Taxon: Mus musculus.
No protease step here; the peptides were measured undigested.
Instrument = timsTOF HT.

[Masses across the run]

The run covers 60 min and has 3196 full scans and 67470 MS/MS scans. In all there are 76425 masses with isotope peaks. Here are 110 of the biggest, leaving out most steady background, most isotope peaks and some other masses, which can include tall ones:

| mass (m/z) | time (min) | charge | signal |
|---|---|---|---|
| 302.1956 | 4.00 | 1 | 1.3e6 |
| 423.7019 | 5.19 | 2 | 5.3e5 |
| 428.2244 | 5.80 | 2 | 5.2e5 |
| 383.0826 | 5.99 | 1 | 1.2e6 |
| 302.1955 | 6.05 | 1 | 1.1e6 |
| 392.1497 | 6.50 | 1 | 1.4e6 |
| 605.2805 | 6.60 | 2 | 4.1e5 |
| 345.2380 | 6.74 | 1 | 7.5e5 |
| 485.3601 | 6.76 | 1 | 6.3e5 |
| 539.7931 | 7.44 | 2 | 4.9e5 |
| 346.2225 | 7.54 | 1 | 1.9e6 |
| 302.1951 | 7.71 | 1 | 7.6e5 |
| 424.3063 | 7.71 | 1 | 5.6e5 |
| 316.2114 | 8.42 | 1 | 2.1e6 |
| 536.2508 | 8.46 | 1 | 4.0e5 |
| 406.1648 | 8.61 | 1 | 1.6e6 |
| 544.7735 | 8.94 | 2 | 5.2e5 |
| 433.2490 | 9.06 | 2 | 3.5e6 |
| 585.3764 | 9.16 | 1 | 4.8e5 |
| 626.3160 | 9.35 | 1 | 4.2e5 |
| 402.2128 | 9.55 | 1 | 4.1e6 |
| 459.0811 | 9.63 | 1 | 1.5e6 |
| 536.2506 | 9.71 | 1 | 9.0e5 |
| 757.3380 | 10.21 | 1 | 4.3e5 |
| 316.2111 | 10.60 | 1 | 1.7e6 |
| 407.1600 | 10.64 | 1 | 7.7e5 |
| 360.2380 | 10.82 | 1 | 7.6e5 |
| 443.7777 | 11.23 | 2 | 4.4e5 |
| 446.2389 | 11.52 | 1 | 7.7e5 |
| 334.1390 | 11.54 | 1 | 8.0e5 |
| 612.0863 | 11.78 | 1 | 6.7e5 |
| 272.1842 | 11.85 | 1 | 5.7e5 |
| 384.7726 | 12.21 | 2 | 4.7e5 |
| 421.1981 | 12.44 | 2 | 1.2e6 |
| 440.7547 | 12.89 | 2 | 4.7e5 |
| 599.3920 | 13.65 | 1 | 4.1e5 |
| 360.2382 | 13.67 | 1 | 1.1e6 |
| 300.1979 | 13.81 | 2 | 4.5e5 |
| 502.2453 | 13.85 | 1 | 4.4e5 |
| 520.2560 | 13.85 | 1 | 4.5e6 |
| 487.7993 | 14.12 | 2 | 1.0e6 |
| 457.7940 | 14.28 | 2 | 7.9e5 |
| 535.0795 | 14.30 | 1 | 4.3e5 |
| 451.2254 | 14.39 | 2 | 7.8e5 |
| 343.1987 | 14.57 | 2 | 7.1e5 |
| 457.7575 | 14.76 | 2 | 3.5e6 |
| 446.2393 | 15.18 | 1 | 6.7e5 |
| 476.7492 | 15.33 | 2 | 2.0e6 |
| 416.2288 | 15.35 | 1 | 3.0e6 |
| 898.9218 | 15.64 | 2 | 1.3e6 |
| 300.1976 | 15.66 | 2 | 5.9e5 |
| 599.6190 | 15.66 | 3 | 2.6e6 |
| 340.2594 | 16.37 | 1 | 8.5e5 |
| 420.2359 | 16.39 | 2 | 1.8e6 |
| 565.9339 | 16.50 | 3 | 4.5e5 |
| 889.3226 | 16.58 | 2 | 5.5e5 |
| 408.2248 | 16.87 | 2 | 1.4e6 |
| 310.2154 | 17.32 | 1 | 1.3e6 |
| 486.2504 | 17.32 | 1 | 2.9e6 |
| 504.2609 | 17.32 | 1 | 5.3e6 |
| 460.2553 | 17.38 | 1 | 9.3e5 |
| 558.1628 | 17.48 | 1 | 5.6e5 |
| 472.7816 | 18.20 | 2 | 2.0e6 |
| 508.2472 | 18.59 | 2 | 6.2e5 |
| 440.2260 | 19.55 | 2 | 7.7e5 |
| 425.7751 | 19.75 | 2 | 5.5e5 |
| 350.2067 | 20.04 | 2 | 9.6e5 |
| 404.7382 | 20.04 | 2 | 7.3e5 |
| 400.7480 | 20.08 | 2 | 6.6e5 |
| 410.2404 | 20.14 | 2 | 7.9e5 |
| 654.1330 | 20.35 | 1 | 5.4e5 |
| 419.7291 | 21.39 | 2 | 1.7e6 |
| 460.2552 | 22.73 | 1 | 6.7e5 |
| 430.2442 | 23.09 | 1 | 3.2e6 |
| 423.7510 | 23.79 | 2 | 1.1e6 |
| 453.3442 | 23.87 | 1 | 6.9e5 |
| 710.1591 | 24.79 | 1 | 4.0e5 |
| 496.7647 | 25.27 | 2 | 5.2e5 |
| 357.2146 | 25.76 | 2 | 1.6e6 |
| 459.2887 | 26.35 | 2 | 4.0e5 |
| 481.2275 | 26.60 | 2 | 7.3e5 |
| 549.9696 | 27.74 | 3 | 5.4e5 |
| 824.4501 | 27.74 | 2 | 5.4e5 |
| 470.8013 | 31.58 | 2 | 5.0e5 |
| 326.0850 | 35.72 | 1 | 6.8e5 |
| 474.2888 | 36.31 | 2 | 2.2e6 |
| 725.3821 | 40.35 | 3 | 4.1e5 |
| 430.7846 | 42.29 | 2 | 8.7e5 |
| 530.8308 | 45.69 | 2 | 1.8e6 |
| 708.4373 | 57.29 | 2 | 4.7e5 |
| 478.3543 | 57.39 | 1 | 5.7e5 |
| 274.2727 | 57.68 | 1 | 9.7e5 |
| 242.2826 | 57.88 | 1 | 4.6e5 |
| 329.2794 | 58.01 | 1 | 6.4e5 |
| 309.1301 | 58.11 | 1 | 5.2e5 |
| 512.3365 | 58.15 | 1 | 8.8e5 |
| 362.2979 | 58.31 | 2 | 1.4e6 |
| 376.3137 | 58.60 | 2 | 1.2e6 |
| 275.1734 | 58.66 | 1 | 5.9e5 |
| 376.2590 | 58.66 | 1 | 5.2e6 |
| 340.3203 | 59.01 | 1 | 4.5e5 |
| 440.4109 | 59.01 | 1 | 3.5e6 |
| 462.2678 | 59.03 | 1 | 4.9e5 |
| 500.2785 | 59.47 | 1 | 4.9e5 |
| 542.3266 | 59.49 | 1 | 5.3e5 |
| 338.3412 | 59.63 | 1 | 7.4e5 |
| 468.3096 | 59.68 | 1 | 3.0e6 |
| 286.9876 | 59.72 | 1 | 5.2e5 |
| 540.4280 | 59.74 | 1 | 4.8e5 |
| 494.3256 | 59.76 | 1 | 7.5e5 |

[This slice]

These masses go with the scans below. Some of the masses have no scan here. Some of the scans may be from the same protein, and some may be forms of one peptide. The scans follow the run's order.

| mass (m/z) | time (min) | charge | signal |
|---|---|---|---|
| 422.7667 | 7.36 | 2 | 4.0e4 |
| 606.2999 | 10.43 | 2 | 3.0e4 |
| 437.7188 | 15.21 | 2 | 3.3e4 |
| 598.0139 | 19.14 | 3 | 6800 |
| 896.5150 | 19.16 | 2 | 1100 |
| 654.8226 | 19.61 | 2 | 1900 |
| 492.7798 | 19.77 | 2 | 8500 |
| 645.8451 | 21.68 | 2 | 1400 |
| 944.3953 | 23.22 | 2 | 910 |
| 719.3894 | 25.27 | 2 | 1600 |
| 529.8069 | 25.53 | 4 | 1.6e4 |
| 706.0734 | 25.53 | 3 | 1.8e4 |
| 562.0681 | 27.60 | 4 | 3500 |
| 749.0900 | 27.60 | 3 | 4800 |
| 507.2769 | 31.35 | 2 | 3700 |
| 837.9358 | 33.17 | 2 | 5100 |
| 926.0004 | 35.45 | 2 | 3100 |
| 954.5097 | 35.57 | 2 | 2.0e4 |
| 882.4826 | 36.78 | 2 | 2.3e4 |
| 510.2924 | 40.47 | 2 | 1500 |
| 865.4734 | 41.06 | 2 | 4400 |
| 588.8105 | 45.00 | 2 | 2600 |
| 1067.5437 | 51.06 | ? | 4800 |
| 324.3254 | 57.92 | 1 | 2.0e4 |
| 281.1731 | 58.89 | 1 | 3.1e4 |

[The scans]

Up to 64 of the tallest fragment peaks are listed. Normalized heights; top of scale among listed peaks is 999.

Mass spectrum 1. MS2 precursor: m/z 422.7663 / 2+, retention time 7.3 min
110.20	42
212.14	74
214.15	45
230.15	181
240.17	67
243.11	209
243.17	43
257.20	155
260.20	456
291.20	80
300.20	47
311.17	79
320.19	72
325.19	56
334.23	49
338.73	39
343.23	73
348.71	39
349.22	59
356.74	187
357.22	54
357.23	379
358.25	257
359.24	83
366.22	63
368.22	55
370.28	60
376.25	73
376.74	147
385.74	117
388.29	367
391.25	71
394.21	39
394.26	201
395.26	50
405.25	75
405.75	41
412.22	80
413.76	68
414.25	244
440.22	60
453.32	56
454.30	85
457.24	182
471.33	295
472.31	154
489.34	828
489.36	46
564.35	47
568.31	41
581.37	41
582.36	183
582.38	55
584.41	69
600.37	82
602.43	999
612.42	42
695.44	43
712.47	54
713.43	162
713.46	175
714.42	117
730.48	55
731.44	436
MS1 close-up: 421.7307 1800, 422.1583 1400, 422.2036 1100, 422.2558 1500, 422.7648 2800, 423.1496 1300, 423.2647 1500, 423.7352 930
Proposed sequence: GGQLTKKL
Est. probability: 0.99
Explained peaks: 602.43 -> y5+ | 489.34 -> y4+ | 260.20 -> y2+ | 357.23 -> y6-NH3++ | 388.29 -> y3+ | 471.33 -> y4-H2O+ | 358.25 -> internal TKK | 414.25 -> parent-NH3++ | 243.11 -> b3+ | 394.26 -> y7++ | 356.74 -> y6-H2O++ | 457.24 -> b5+ | 230.15 -> internal TK | 713.46 -> y6-NH3+ | 713.43 -> b7+ | 257.20 -> internal KK | 472.31 -> y4-NH3+ | 385.74 -> y7-NH3++ | 343.23 -> internal LTK | 584.41 -> y5-H2O+ | 413.76 -> parent-H2O++ | 440.22 -> b5-NH3+ | 370.28 -> y3-H2O+ | 730.48 -> y6+ | 357.22 -> b7++ | 712.47 -> y6-H2O+ | 243.17 -> y2-NH3+ | 568.31 -> b6-NH3+ | 348.71 -> b7-NH3++

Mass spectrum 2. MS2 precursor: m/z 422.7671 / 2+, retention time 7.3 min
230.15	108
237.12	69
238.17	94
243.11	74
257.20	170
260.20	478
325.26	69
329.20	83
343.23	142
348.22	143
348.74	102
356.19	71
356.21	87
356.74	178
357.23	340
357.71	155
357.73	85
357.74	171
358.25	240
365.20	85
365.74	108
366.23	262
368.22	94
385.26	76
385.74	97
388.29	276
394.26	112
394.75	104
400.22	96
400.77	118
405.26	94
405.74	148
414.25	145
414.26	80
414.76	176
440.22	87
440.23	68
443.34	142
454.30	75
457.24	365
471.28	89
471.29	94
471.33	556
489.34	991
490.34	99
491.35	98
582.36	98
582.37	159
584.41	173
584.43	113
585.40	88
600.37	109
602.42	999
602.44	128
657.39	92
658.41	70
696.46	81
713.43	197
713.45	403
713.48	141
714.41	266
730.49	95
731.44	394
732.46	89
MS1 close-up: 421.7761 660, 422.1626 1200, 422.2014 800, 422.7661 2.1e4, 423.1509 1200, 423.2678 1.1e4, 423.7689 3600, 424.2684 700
Same precursor as scan 1 and at about the same time. Shared peaks include scan 1's b5+, b7+, y2+, y3+, y4+, y5+, y6+ and y7++.
Proposed sequence: GGQLTKKL
Est. probability: 0.99
Explained peaks: 602.42 -> y5+ | 489.34 -> y4+ | 471.33 -> y4-H2O+ | 260.20 -> y2+ | 713.45 -> y6-NH3+ | 457.24 -> b5+ | 357.23 -> y6-NH3++ | 388.29 -> y3+ | 358.25 -> internal TKK | 713.43 -> b7+ | 356.74 -> y6-H2O++ | 584.41 -> y5-H2O+ | 257.20 -> internal KK | 414.25 -> parent-NH3++ | 343.23 -> internal LTK | 394.26 -> y7++ | 365.74 -> y6++ | 385.74 -> y7-NH3++ | 400.22 -> internal GQLT | 730.49 -> y6+ | 471.29 -> internal QLTK | 585.40 -> y5-NH3+ | 440.22 -> b5-NH3+ | 385.26 -> y7-H2O++ | 243.11 -> b3+ | 356.19 -> b4+

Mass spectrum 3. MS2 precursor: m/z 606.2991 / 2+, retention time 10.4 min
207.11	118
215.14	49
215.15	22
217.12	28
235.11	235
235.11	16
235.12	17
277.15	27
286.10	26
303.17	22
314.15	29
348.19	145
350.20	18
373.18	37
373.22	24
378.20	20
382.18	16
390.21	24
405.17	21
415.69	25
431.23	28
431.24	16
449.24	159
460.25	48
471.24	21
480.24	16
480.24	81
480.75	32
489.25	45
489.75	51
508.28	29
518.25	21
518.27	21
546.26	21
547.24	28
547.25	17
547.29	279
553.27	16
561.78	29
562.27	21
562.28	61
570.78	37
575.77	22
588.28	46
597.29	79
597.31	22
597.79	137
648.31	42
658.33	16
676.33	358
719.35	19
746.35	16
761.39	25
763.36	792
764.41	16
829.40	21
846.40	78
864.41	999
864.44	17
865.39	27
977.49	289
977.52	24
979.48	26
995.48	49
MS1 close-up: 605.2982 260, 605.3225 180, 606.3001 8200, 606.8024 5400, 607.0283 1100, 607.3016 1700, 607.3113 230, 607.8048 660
Proposed sequence: AYLTSESSRPT
Est. probability: 0.99
Explained peaks: 864.41 -> y8+ | 763.36 -> y7+ | 676.33 -> y6+ | 977.49 -> y9+ | 547.29 -> y5+ | 235.11 -> b2+ | 449.24 -> b4+ | 348.19 -> b3+ | 207.11 -> a2+ | 480.24 -> y9-H2O++ | 597.29 -> parent-H2O++ | 846.40 -> y8-H2O+ | 489.75 -> y9++ iso1 | 215.14 -> internal LT | 995.48 -> b9+ | 460.25 -> y4+ | 489.25 -> y9++ | 570.78 -> y10++ | 373.18 -> y7-H2O++ | 561.78 -> y10-H2O++ | 431.23 -> b4-H2O+ | 217.12 -> y2+ | 277.15 -> internal YL | 373.22 -> y3+ | 518.27 -> b5-H2O+ | 562.27 -> y10-NH3++ | 378.20 -> internal YLT | 382.18 -> y7++

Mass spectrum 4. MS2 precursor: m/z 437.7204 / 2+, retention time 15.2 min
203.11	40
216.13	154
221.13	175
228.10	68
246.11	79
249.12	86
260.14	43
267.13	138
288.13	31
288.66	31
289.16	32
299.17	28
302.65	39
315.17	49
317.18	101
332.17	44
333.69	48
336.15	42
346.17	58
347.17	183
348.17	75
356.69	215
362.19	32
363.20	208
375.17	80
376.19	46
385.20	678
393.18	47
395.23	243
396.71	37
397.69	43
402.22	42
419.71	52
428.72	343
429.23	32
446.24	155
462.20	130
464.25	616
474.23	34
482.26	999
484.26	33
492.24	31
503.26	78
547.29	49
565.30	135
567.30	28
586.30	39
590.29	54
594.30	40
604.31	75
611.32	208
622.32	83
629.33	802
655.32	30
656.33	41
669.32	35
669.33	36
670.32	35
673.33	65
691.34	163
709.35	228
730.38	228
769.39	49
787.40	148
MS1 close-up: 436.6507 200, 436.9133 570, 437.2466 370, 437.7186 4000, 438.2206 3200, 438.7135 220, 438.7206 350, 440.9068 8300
Proposed sequence: SGTFSKTF
Est. probability: 0.99
Explained peaks: 482.26 -> y4+ | 629.33 -> y5+ | 385.20 -> y7-H2O++ | 464.25 -> y4-H2O+ | 428.72 -> parent-H2O++ | 395.23 -> y3+ | 709.35 -> b7+ | 730.38 -> y6+ | 356.69 -> y6-H2O++ | 611.32 -> y5-H2O+ | 363.20 -> internal FSK | 691.34 -> b7-H2O+ | 216.13 -> internal SK | 787.40 -> y7+ | 267.13 -> y2+ | 462.20 -> b5-H2O+ | 317.18 -> internal SKT | 249.12 -> y2-H2O+ | 375.17 -> b4-H2O+ | 246.11 -> b3+ | 228.10 -> b3-H2O+ | 346.17 -> b7-H2O++ | 590.29 -> b6-H2O+ | 315.17 -> y5++ | 769.39 -> y7-H2O+ | 393.18 -> b4+ | 336.15 -> internal TFS | 299.17 -> internal SKT-H2O

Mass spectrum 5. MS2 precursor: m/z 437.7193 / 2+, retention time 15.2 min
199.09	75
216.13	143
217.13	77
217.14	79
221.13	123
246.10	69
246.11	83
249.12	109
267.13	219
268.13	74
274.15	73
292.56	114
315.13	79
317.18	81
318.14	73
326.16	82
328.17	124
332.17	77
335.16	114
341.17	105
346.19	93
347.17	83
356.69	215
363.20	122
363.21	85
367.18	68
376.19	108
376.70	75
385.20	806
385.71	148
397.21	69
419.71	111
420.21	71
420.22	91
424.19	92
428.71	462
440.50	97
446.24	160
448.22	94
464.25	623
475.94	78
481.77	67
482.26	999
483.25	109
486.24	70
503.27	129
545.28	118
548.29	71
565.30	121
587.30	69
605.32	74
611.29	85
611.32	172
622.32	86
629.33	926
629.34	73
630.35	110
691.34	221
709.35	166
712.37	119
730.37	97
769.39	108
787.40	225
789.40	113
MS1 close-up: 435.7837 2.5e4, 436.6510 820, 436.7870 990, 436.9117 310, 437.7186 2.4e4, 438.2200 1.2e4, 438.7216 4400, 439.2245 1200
The same precursor as scan 4 and at about the same time. Shared peaks include scan 4's b3+, b7+, y2+, y4+, y5+, y6+ and y7+.
Proposed sequence: SGTFSKTF
Est. probability: 0.99
Explained peaks: 482.26 -> y4+ | 629.33 -> y5+ | 385.20 -> y7-H2O++ | 464.25 -> y4-H2O+ | 428.71 -> parent-H2O++ | 787.40 -> y7+ | 691.34 -> b7-H2O+ | 267.13 -> y2+ | 356.69 -> y6-H2O++ | 611.32 -> y5-H2O+ | 709.35 -> b7+ | 216.13 -> internal SK | 712.37 -> y6-H2O+ | 249.12 -> y2-H2O+ | 769.39 -> y7-H2O+ | 730.37 -> y6+ | 246.11 -> b3+ | 317.18 -> internal SKT

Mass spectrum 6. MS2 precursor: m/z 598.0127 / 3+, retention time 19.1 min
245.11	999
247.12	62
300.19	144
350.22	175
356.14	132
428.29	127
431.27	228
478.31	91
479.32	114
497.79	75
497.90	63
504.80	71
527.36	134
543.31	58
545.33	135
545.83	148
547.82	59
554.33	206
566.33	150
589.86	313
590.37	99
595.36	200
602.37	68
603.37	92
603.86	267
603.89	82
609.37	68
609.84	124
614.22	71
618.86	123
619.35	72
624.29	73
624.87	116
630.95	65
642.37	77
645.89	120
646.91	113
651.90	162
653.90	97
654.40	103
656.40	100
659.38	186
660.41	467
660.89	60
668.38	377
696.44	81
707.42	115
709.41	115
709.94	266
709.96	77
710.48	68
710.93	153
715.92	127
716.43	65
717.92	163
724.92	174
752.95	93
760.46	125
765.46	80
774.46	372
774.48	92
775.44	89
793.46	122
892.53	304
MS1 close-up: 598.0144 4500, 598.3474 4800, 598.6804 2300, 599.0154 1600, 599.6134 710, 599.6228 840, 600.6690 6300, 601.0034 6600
Proposed sequence: LVHKDTVVKSVIVEPE
Est. probability: 0.99
Explained peaks: 245.11 -> y2+ | 660.41 -> b12++ | 774.46 -> b14++ | 892.53 -> b8+ | 603.86 -> b11++ | 709.94 -> b13++ | 554.33 -> b10++ | 350.22 -> b3+ | 300.19 -> internal TVV | 545.33 -> b10-H2O++ | 356.14 -> y3-H2O+ | 428.29 -> internal TVVK | 793.46 -> b7+ | 478.31 -> b4+ | 775.44 -> b7-H2O+ | 765.46 -> b14-H2O++

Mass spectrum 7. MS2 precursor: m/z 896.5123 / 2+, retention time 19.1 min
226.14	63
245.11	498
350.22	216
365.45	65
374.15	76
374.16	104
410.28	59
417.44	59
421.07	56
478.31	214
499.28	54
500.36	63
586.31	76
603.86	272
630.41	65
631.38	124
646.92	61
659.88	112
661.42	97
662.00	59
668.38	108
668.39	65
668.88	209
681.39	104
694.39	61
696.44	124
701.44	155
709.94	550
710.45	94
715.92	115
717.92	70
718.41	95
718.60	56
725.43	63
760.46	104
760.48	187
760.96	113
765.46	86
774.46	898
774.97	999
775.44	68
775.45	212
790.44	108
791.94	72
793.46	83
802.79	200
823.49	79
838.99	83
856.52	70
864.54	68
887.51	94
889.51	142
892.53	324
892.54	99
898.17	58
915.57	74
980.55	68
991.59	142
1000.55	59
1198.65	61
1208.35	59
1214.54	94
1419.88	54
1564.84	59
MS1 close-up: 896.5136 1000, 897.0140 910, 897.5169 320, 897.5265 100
Same neutral mass as scan 6, in a different charge state and at about the same time. Recurring here: that scan's b3+, b4+, b7+, b8+, b11++, b13++ and b14++.
Proposed sequence: LVHKDTVVKSVIVEPE
Est. probability: 0.99
Explained peaks: 774.97 -> b14++ iso1 | 774.46 -> b14++ | 709.94 -> b13++ | 892.53 -> b8+ | 603.86 -> b11++ | 350.22 -> b3+ | 478.31 -> b4+ | 790.44 -> y14++ | 374.16 -> y3+ | 887.51 -> parent-H2O++ | 765.46 -> b14-H2O++ | 793.46 -> b7+ | 586.31 -> y5+ | 694.39 -> b6+

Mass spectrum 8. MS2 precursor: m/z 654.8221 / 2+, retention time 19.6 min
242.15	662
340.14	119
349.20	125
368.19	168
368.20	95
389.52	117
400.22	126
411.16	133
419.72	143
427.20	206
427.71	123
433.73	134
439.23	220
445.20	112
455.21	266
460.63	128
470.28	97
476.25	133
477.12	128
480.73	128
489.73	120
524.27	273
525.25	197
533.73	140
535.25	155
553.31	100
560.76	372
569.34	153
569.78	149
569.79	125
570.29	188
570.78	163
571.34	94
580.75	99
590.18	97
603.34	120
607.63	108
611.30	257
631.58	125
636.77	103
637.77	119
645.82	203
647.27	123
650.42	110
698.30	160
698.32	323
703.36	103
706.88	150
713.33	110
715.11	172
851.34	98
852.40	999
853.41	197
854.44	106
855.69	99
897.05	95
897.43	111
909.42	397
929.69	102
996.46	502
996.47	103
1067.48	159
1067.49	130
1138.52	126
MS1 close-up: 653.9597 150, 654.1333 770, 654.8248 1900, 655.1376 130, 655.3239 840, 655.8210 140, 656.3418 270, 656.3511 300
Proposed sequence: AVAASGPGSSFRAM
Est. probability: 0.99
Explained peaks: 852.40 -> y8+ | 242.15 -> b3+ | 996.46 -> y10+ | 909.42 -> y9+ | 560.76 -> y12-H2O++ | 698.32 -> y6+ | 524.27 -> y4+ | 455.21 -> y9++ | 611.30 -> y5+ | 439.23 -> b6-H2O+ | 645.82 -> parent-H2O++ | 525.25 -> y11-H2O++ | 569.78 -> y12++ | 1067.49 -> y11+ | 400.22 -> b5+ | 1138.52 -> y12+ | 489.73 -> y10-H2O++

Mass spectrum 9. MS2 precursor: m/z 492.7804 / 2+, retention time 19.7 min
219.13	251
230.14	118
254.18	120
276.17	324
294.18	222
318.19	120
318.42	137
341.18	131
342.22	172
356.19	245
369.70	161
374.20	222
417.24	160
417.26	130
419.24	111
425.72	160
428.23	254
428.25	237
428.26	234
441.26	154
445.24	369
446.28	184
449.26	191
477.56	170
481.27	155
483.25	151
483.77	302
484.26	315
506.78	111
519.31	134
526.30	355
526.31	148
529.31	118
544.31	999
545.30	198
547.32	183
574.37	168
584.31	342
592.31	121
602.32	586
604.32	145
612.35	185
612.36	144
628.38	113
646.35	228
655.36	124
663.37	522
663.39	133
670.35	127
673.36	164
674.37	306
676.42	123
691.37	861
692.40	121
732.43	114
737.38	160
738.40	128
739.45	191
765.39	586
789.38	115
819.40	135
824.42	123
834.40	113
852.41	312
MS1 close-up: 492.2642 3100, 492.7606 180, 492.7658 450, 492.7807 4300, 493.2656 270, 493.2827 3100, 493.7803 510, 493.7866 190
Proposed sequence: SGTKAVFKF
Est. probability: 0.99
Explained peaks: 544.31 -> b6+ | 691.37 -> b7+ | 445.24 -> b5+ | 526.30 -> b6-H2O+ | 484.26 -> parent-NH3++ | 483.77 -> parent-H2O++ | 356.19 -> b4-H2O+ | 294.18 -> y2+ | 374.20 -> b4+ | 449.26 -> y8++ | 739.45 -> y6+ | 446.28 -> internal KAVF | 673.36 -> b7-H2O+ | 417.24 -> a5+ | 441.26 -> y3+

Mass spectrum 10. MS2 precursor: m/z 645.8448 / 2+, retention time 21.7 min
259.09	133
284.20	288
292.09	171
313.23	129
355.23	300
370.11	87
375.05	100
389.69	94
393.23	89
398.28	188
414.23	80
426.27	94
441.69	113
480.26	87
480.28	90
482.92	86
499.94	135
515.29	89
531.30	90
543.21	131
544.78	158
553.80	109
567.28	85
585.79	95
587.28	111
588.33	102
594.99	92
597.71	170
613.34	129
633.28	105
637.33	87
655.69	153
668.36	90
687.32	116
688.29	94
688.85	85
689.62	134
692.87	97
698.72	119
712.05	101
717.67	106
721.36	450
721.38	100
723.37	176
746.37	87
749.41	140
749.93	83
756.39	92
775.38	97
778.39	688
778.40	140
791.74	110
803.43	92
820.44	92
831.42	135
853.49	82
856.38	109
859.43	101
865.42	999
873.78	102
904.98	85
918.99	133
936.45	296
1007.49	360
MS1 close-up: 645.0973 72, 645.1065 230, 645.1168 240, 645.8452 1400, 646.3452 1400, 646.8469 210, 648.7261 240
Proposed sequence: LAVAASGPGSSFRA
Est. probability: 0.99
Explained peaks: 865.42 -> y9+ | 778.39 -> y8+ | 721.36 -> y7+ | 1007.49 -> y11+ | 355.23 -> b4+ | 936.45 -> y10+ | 284.20 -> b3+ | 398.28 -> a5+ | 544.78 -> y12-H2O++ | 389.69 -> y8++ | 426.27 -> b5+ | 393.23 -> y3+ | 480.26 -> y4+ | 637.33 -> parent-NH3++ | 567.28 -> y5+

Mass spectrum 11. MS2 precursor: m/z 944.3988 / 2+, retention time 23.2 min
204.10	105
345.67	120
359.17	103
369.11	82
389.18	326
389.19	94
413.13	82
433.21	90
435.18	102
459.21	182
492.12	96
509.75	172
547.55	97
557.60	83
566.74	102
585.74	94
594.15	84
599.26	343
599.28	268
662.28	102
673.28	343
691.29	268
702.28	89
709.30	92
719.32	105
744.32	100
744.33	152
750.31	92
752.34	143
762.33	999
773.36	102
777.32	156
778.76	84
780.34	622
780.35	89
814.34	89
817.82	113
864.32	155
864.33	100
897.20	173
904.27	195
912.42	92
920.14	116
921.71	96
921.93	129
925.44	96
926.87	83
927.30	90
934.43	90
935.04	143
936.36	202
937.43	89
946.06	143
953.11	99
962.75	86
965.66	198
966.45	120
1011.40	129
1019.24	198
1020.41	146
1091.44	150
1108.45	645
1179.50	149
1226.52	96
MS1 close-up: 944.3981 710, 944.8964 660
Proposed sequence: TVEEYSAPFSDGSEQGNA
Est. probability: 0.90
Explained peaks: 762.33 -> b7-H2O+ | 1108.45 -> y11+ | 780.34 -> b7+ | 389.18 -> y4+ | 691.29 -> b6-H2O+ | 459.21 -> b4+ | 1091.44 -> y11-NH3+ | 1179.50 -> y12+ | 752.34 -> a7+ | 1011.40 -> y10+ | 204.10 -> y2+ | 662.28 -> y7+ | 864.33 -> y9+ | 1226.52 -> b11+ | 709.30 -> b6+

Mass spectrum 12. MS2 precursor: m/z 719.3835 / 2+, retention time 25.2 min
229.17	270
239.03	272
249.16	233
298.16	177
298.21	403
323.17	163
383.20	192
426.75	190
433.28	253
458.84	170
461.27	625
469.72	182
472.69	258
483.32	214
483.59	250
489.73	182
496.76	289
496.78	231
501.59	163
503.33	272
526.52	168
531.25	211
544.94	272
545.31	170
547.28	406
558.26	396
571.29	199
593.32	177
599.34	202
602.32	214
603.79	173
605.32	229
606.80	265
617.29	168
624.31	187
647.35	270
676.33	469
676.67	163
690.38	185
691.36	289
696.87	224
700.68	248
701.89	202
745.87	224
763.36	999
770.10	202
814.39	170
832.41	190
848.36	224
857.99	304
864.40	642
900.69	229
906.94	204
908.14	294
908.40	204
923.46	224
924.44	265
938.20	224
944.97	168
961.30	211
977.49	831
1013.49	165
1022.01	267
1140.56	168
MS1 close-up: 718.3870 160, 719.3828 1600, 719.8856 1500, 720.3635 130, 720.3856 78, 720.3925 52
Against scan 3, this peptide measures about 226.17 Da heavier. Shared peaks include scan 3's y5+, y6+, y7+, y8+ and y9+. Shifted by that mass: that scan's b2+ to 461.27 (b4+ here).
Proposed sequence: LLAYLTSESSRPT
Est. probability: 0.99
Explained peaks: 763.36 -> y7+ | 977.49 -> y9+ | 864.40 -> y8+ | 461.27 -> b4+ | 676.33 -> y6+ | 547.28 -> y5+ | 298.21 -> b3+ | 433.28 -> a4+ | 602.32 -> b11-H2O++ | 1140.56 -> y10+

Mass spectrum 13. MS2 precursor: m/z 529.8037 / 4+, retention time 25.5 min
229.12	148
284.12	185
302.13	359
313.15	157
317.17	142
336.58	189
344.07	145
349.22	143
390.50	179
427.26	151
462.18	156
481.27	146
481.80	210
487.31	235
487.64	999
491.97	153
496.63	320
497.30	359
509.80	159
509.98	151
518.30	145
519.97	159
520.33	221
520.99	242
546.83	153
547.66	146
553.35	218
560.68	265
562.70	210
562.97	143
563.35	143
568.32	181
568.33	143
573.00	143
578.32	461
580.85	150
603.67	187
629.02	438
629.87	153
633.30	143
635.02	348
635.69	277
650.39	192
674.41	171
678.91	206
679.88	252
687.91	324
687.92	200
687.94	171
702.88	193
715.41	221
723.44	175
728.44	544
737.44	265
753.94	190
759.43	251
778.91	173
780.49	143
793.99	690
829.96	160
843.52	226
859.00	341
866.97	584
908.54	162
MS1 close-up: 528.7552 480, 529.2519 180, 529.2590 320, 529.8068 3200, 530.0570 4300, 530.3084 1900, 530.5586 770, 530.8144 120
Proposed sequence: VPALVHKDTVVKSVIVEPEG
Est. probability: 0.90
Explained peaks: 793.99 -> b15++ | 728.44 -> b7-NH3+ | 578.32 -> y11++ | 302.13 -> y3+ | 687.91 -> b13++ | 737.44 -> b14++ | 843.52 -> b16++ | 678.91 -> b13-H2O++ | 284.12 -> y3-H2O+ | 491.97 -> b14+++ | 481.27 -> b9++

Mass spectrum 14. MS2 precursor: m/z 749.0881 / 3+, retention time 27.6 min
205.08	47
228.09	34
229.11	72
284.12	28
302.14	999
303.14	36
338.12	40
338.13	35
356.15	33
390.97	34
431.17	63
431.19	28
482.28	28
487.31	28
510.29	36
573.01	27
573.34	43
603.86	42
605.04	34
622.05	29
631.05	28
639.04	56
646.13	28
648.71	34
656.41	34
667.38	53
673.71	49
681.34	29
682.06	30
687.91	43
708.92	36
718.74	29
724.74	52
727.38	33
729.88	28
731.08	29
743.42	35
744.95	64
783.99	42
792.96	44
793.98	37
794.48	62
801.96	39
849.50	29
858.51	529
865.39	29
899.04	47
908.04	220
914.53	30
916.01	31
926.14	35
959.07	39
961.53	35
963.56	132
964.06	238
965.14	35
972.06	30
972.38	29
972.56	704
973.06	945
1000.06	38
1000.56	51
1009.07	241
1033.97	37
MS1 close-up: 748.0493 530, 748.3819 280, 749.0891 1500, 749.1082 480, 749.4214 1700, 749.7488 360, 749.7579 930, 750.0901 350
Compared with scan 13, this peptide measures about 129.06 Da heavier. Recurring here: scan 13's y3+. Shifted by that mass, divided by the ion's charge: that scan's b14++ to 801.96 (b15++ here), b15++ to 858.51 (b16++ here), b16++ to 908.04 (b17++ here).
Proposed sequence: EVPALVHKDTVVKSVIVEPEG
Est. probability: 0.90
Explained peaks: 302.14 -> y3+ | 973.06 -> b18++ iso1 | 972.56 -> b18++ | 858.51 -> b16++ | 1009.07 -> y19++ | 964.06 -> b18-NH3++ | 908.04 -> b17++ | 963.56 -> b18-H2O++ | 229.11 -> b2+ | 431.17 -> y4+ | 1000.56 -> y19-NH3++ | 899.04 -> b17-H2O++ | 205.08 -> y2+ | 792.96 -> b15-H2O++ | 801.96 -> b15++ | 1000.06 -> y19-H2O++ | 510.29 -> b5+ | 708.92 -> b13++ | 743.42 -> parent-NH3+++ | 356.15 -> internal EPE | 916.01 -> y17-H2O++ | 849.50 -> b16-H2O++ | 284.12 -> y3-H2O+

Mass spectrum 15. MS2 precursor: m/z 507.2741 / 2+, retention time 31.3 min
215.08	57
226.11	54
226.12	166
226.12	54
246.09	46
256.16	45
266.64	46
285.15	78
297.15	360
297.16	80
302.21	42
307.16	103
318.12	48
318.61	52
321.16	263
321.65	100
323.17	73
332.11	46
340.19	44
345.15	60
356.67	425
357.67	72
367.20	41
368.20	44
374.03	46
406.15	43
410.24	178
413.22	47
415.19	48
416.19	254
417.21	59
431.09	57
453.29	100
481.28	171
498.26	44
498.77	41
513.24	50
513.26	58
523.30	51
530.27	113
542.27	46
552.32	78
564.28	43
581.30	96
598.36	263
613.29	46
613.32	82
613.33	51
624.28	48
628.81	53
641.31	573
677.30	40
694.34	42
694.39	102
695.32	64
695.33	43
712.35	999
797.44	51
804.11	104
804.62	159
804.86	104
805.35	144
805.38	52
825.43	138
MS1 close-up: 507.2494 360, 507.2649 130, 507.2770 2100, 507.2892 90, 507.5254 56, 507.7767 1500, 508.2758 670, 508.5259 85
Proposed sequence: MGGVAPQALAV
Est. probability: 0.95
Explained peaks: 712.35 -> b8+ | 641.31 -> b7+ | 297.15 -> internal APQ | 598.36 -> y6+ | 416.19 -> b5+ | 410.24 -> internal PQAL | 481.28 -> internal PQALA | 825.43 -> b9+ | 285.15 -> internal GGVA | 695.32 -> b8-NH3+ | 345.15 -> b4+ | 513.24 -> b6+ | 624.28 -> b7-NH3+ | 246.09 -> b3+ | 256.16 -> internal ALA | 302.21 -> y3+ | 694.34 -> b8-H2O+ | 498.77 -> parent-NH3++

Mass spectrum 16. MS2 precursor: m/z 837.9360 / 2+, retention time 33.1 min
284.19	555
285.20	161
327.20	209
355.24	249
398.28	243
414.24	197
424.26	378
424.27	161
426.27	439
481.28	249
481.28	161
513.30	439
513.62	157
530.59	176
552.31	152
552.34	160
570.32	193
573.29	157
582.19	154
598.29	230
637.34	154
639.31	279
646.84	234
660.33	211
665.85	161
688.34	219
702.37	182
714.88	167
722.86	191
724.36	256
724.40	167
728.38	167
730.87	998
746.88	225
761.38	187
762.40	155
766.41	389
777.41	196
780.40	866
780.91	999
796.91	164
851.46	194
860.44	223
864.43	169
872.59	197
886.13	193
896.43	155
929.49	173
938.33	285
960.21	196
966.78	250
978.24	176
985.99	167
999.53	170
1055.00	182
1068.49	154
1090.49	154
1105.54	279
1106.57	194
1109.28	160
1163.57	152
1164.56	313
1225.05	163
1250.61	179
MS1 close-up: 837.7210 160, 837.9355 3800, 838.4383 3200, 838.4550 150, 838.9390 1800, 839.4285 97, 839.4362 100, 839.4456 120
Compared with scan 10, the neutral mass is about 384.18 Da heavier. The peaks in common include scan 10's b3+, b4+ and b5+. Moved by the same mass: scan 10's y3+ to 777.41 (y7+ here), y4+ to 864.43 (y8+ here), y7+ to 1105.54 (y11+ here).
Proposed sequence: LAVAASGPGSSFRAMGVP
Est. probability: 0.99
Explained peaks: 780.91 -> b17++ iso1 | 730.87 -> b16++ | 780.40 -> b17++ | 284.19 -> b3+ | 426.27 -> b5+ | 513.30 -> b6+ | 1105.54 -> y11+ | 355.24 -> b4+ | 398.28 -> a5+ | 777.41 -> y7+ | 570.32 -> b7+ | 702.37 -> b15++ | 864.43 -> y8+ | 724.40 -> b9+ | 552.31 -> b7-H2O+

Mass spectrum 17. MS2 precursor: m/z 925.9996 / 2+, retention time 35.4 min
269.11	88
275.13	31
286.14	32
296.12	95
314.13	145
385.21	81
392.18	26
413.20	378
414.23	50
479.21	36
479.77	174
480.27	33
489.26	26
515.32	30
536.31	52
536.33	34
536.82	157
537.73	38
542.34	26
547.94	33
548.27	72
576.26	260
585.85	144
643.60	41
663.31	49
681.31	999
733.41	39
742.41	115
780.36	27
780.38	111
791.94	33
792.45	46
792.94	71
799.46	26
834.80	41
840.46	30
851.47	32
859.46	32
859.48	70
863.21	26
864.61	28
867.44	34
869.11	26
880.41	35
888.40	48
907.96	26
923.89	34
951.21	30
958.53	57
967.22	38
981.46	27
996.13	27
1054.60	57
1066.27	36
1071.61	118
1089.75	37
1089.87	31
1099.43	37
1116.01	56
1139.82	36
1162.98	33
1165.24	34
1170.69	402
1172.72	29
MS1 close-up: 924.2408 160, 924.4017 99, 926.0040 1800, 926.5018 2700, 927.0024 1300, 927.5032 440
Proposed sequence: ATAKPQYVVLVPSEVYS
Est. probability: 0.90
Explained peaks: 681.31 -> y6+ | 1170.69 -> b11+ | 413.20 -> internal VPSE | 576.26 -> internal PSEVY | 479.77 -> b9++ | 314.13 -> internal PSE | 585.85 -> b11++ | 1071.61 -> b10+ | 742.41 -> b14++ | 780.38 -> y7+ | 269.11 -> y2+ | 958.53 -> b9+ | 1054.60 -> b10-NH3+ | 536.31 -> b10++ | 663.31 -> y6-H2O+ | 733.41 -> b14-H2O++ | 479.21 -> y4-H2O+ | 791.94 -> b15++ | 859.46 -> b8+

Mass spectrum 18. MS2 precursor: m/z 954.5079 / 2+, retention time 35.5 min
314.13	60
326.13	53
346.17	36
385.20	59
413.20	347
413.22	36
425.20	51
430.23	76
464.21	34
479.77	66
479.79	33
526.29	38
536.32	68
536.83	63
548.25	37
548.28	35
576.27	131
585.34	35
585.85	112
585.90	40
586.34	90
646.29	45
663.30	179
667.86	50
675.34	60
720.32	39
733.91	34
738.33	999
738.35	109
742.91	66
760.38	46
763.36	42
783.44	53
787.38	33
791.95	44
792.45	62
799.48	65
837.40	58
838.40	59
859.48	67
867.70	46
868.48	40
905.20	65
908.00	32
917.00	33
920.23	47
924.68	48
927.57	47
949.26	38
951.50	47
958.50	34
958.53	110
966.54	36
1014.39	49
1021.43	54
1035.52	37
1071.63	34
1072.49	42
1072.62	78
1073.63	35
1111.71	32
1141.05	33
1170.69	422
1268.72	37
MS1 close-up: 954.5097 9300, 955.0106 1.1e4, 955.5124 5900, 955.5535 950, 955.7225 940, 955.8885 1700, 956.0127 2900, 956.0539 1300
Relative to scan 17, this peptide measures about 57.02 Da heavier. The peaks in common include scan 17's b8+, b9+, b9++, b10+, b10++, b11+, b11++ and b15++. Shifted by that mass: that scan's y2+ to 326.13 (y3+ here), y6+ to 738.33 (y7+ here), y7+ to 837.40 (y8+ here).
Proposed sequence: ATAKPQYVVLVPSEVYSG
Est. probability: 0.90
Explained peaks: 738.33 -> y7+ | 1170.69 -> b11+ | 413.20 -> internal VPSE | 663.30 -> internal PSEVYS | 576.27 -> internal PSEVY | 585.85 -> b11++ | 958.53 -> b9+ | 536.32 -> b10++ | 859.48 -> b8+ | 479.77 -> b9++ | 792.45 -> b15++ iso1 | 838.40 -> y8+ iso1 | 837.40 -> y8+ | 326.13 -> y3+ | 783.44 -> b15-NH3++ | 425.20 -> y4+ | 791.95 -> b15++ | 868.48 -> y16++ | 720.32 -> y7-H2O+ | 733.91 -> b14-NH3++ | 1071.63 -> b10+ | 917.00 -> b17++ | 908.00 -> b17-H2O++

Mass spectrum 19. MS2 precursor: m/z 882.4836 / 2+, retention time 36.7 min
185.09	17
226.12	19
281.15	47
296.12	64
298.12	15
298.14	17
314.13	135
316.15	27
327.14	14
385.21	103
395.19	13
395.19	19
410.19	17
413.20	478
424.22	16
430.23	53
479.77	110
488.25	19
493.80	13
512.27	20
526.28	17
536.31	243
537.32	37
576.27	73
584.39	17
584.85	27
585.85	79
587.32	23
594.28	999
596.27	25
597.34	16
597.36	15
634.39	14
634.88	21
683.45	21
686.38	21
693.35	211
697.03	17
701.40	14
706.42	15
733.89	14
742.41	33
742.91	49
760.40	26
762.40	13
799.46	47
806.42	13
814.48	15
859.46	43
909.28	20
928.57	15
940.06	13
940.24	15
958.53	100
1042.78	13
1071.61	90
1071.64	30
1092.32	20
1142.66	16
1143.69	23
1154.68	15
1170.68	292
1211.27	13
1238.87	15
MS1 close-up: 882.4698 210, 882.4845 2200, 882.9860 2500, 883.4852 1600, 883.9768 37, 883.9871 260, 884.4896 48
Compared with scan 17, the neutral mass is about 87.03 Da lighter. Shared peaks include scan 17's b8+, b9+, b9++, b10+, b10++, b11+, b11++ and b14++. Moved by the same mass: that scan's y6+ to 594.28 (y5+ here), y7+ to 693.35 (y6+ here).
Proposed sequence: ATAKPQYVVLVPSEVY
Est. probability: 0.99
Explained peaks: 594.28 -> y5+ | 413.20 -> internal VPSE | 1170.68 -> b11+ | 536.31 -> b10++ | 693.35 -> y6+ | 314.13 -> internal PSE | 479.77 -> b9++ | 958.53 -> b9+ | 1071.61 -> b10+ | 585.85 -> b11++ | 576.27 -> y5-H2O+ | 296.12 -> internal PSE-H2O | 430.23 -> b8++ | 742.91 -> b14++ iso1 | 281.15 -> y2+ | 859.46 -> b8+ | 742.41 -> b14++ | 760.40 -> b7+ | 587.32 -> internal PQYVV | 226.12 -> b3-H2O+ | 488.25 -> internal PQYV | 185.09 -> internal PS | 410.19 -> y3+ | 597.34 -> b6+ | 733.89 -> b14-NH3++ | 806.42 -> y7+

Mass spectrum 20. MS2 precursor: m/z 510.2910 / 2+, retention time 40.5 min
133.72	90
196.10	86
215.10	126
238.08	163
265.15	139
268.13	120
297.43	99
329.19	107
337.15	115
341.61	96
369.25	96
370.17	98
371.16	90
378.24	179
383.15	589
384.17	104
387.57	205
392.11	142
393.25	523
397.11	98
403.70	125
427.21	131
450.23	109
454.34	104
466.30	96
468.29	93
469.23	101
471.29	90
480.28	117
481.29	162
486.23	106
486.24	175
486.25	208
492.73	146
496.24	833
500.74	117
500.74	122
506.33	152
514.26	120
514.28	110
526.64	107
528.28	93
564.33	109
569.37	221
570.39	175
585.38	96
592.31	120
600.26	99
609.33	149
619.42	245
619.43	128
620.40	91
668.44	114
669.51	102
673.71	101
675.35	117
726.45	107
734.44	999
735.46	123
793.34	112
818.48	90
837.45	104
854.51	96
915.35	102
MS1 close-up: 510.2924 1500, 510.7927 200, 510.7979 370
Proposed sequence: EGVDLIKVF
Est. probability: 0.99
Explained peaks: 734.44 -> y6+ | 496.24 -> b5-H2O+ | 383.15 -> b4-H2O+ | 393.25 -> y3+ | 619.42 -> y5+ | 486.25 -> a5+ | 506.33 -> y4+ | 609.33 -> b6-H2O+ | 265.15 -> y2+ | 268.13 -> b3-H2O+ | 514.26 -> b5+ | 454.34 -> internal LIKV

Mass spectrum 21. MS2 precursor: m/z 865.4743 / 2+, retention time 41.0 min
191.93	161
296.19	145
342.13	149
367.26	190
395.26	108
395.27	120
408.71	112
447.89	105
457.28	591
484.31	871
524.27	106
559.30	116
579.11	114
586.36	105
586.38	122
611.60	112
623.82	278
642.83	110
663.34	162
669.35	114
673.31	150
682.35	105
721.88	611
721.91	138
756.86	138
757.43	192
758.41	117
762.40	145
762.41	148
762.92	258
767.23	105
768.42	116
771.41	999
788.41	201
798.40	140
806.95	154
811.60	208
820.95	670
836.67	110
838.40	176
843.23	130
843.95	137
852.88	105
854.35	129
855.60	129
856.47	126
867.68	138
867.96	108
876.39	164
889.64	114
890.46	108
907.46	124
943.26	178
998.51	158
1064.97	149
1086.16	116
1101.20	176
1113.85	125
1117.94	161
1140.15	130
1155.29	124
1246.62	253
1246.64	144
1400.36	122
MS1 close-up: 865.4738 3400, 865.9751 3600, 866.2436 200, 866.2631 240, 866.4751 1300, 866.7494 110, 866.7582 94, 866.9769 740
Proposed sequence: SKQLPDESLFTPVVVA
Est. probability: 0.99
Explained peaks: 771.41 -> b14++ | 484.31 -> y5+ | 820.95 -> b15++ | 721.88 -> b13++ | 457.28 -> b4+ | 623.82 -> b11++ | 762.92 -> b14-NH3++ | 663.34 -> b12-H2O++ | 998.51 -> b9+ | 342.13 -> internal PDE | 762.41 -> b14-H2O++ | 1246.64 -> b11+ | 798.40 -> b7+ | 856.47 -> parent-H2O++ | 669.35 -> b6+

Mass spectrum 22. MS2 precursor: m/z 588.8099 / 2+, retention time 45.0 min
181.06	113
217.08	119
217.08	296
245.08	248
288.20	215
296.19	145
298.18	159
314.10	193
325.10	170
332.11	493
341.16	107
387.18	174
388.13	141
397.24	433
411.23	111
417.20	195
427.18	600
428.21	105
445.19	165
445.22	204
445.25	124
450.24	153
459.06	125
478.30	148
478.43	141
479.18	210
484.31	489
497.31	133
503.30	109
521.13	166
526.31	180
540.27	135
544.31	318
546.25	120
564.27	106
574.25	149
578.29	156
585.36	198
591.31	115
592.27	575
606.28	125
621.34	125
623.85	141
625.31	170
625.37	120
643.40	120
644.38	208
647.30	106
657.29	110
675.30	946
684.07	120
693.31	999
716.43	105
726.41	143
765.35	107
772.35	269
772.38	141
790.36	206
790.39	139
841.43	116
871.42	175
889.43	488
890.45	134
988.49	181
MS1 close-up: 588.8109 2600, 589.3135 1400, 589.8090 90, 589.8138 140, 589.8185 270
Compared with scan 21, this peptide measures about 553.33 Da lighter. Shared peaks include that scan's y5+. Moved by the same mass: scan 21's b7+ to 245.08 (b2+ here), b11+ to 693.31 (b6+ here).
Proposed sequence: DESLFTPVVVA
Est. probability: 0.99
Explained peaks: 693.31 -> b6+ | 675.30 -> b6-H2O+ | 427.18 -> b4-H2O+ | 592.27 -> b5+ | 332.11 -> b3+ | 484.31 -> y5+ | 889.43 -> b8+ | 397.24 -> internal TPVV | 217.08 -> a2+ | 772.35 -> b7-H2O+ | 245.08 -> b2+ | 288.20 -> y3+ | 790.36 -> b7+ | 585.36 -> y6+ | 417.20 -> a4+ | 314.10 -> b3-H2O+ | 988.49 -> b9+ | 871.42 -> b8-H2O+ | 445.19 -> b4+ | 298.18 -> internal TPV | 574.25 -> b5-H2O+ | 445.25 -> internal FTPV | 564.27 -> a5+

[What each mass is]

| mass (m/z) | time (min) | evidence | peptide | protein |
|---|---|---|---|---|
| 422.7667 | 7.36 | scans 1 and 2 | GGQLTKKL | Clpb |
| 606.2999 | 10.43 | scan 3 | AYLTSESSRPT | Pzp |
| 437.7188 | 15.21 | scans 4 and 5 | SGTFSKTF | Pzp |
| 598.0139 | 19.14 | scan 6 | LVHKDTVVKSVIVEPE | Pzp |
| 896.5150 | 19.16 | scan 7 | LVHKDTVVKSVIVEPE | Pzp |
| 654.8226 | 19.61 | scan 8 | AVAASGPGSSFRAM | Pzp |
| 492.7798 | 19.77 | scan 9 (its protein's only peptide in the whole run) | SGTKAVFKF | Erbin (rests on one peptide) |
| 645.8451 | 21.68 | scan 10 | LAVAASGPGSSFRA | Pzp |
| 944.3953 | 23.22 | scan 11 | TVEEYSAPFSDGSEQGNA | Pzp |
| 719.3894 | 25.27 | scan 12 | LLAYLTSESSRPT | Pzp |
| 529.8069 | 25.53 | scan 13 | VPALVHKDTVVKSVIVEPEG | Pzp |
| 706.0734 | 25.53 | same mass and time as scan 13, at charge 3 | VPALVHKDTVVKSVIVEPEG | Pzp |
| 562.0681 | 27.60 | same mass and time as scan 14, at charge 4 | EVPALVHKDTVVKSVIVEPEG | Pzp |
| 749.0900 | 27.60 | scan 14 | EVPALVHKDTVVKSVIVEPEG | Pzp |
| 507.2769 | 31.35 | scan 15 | MGGVAPQALAV | Pzp |
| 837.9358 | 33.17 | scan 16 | LAVAASGPGSSFRAMGVP | Pzp |
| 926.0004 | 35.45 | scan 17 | ATAKPQYVVLVPSEVYS | Pzp |
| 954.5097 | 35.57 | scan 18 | ATAKPQYVVLVPSEVYSG | Pzp |
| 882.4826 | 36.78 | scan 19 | ATAKPQYVVLVPSEVY | Pzp |
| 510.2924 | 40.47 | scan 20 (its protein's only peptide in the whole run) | EGVDLIKVF | Mrps22 (rests on one peptide) |
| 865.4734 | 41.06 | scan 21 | SKQLPDESLFTPVVVA | Csf1r |
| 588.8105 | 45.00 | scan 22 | DESLFTPVVVA | Csf1r |
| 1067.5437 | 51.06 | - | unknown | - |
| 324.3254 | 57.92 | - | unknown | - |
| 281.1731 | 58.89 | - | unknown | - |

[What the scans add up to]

- Scans 3, 4, 5, 6, 7, 8, 10, 11, 12, 13, 14, 15, 16, 17, 18 and 19: 14 peptides of Pregnancy zone protein (Pzp, Q61838). These scans cover residues 25-42, 698-723, 901-921, 1226-1238, 1301-1308 and 1478-1495 of its 1495 residues.
- Scans 21 and 22: 2 peptides of Macrophage colony-stimulating factor 1 receptor (Csf1r, P09581). These scans cover residues 504-519 of its 977 residues.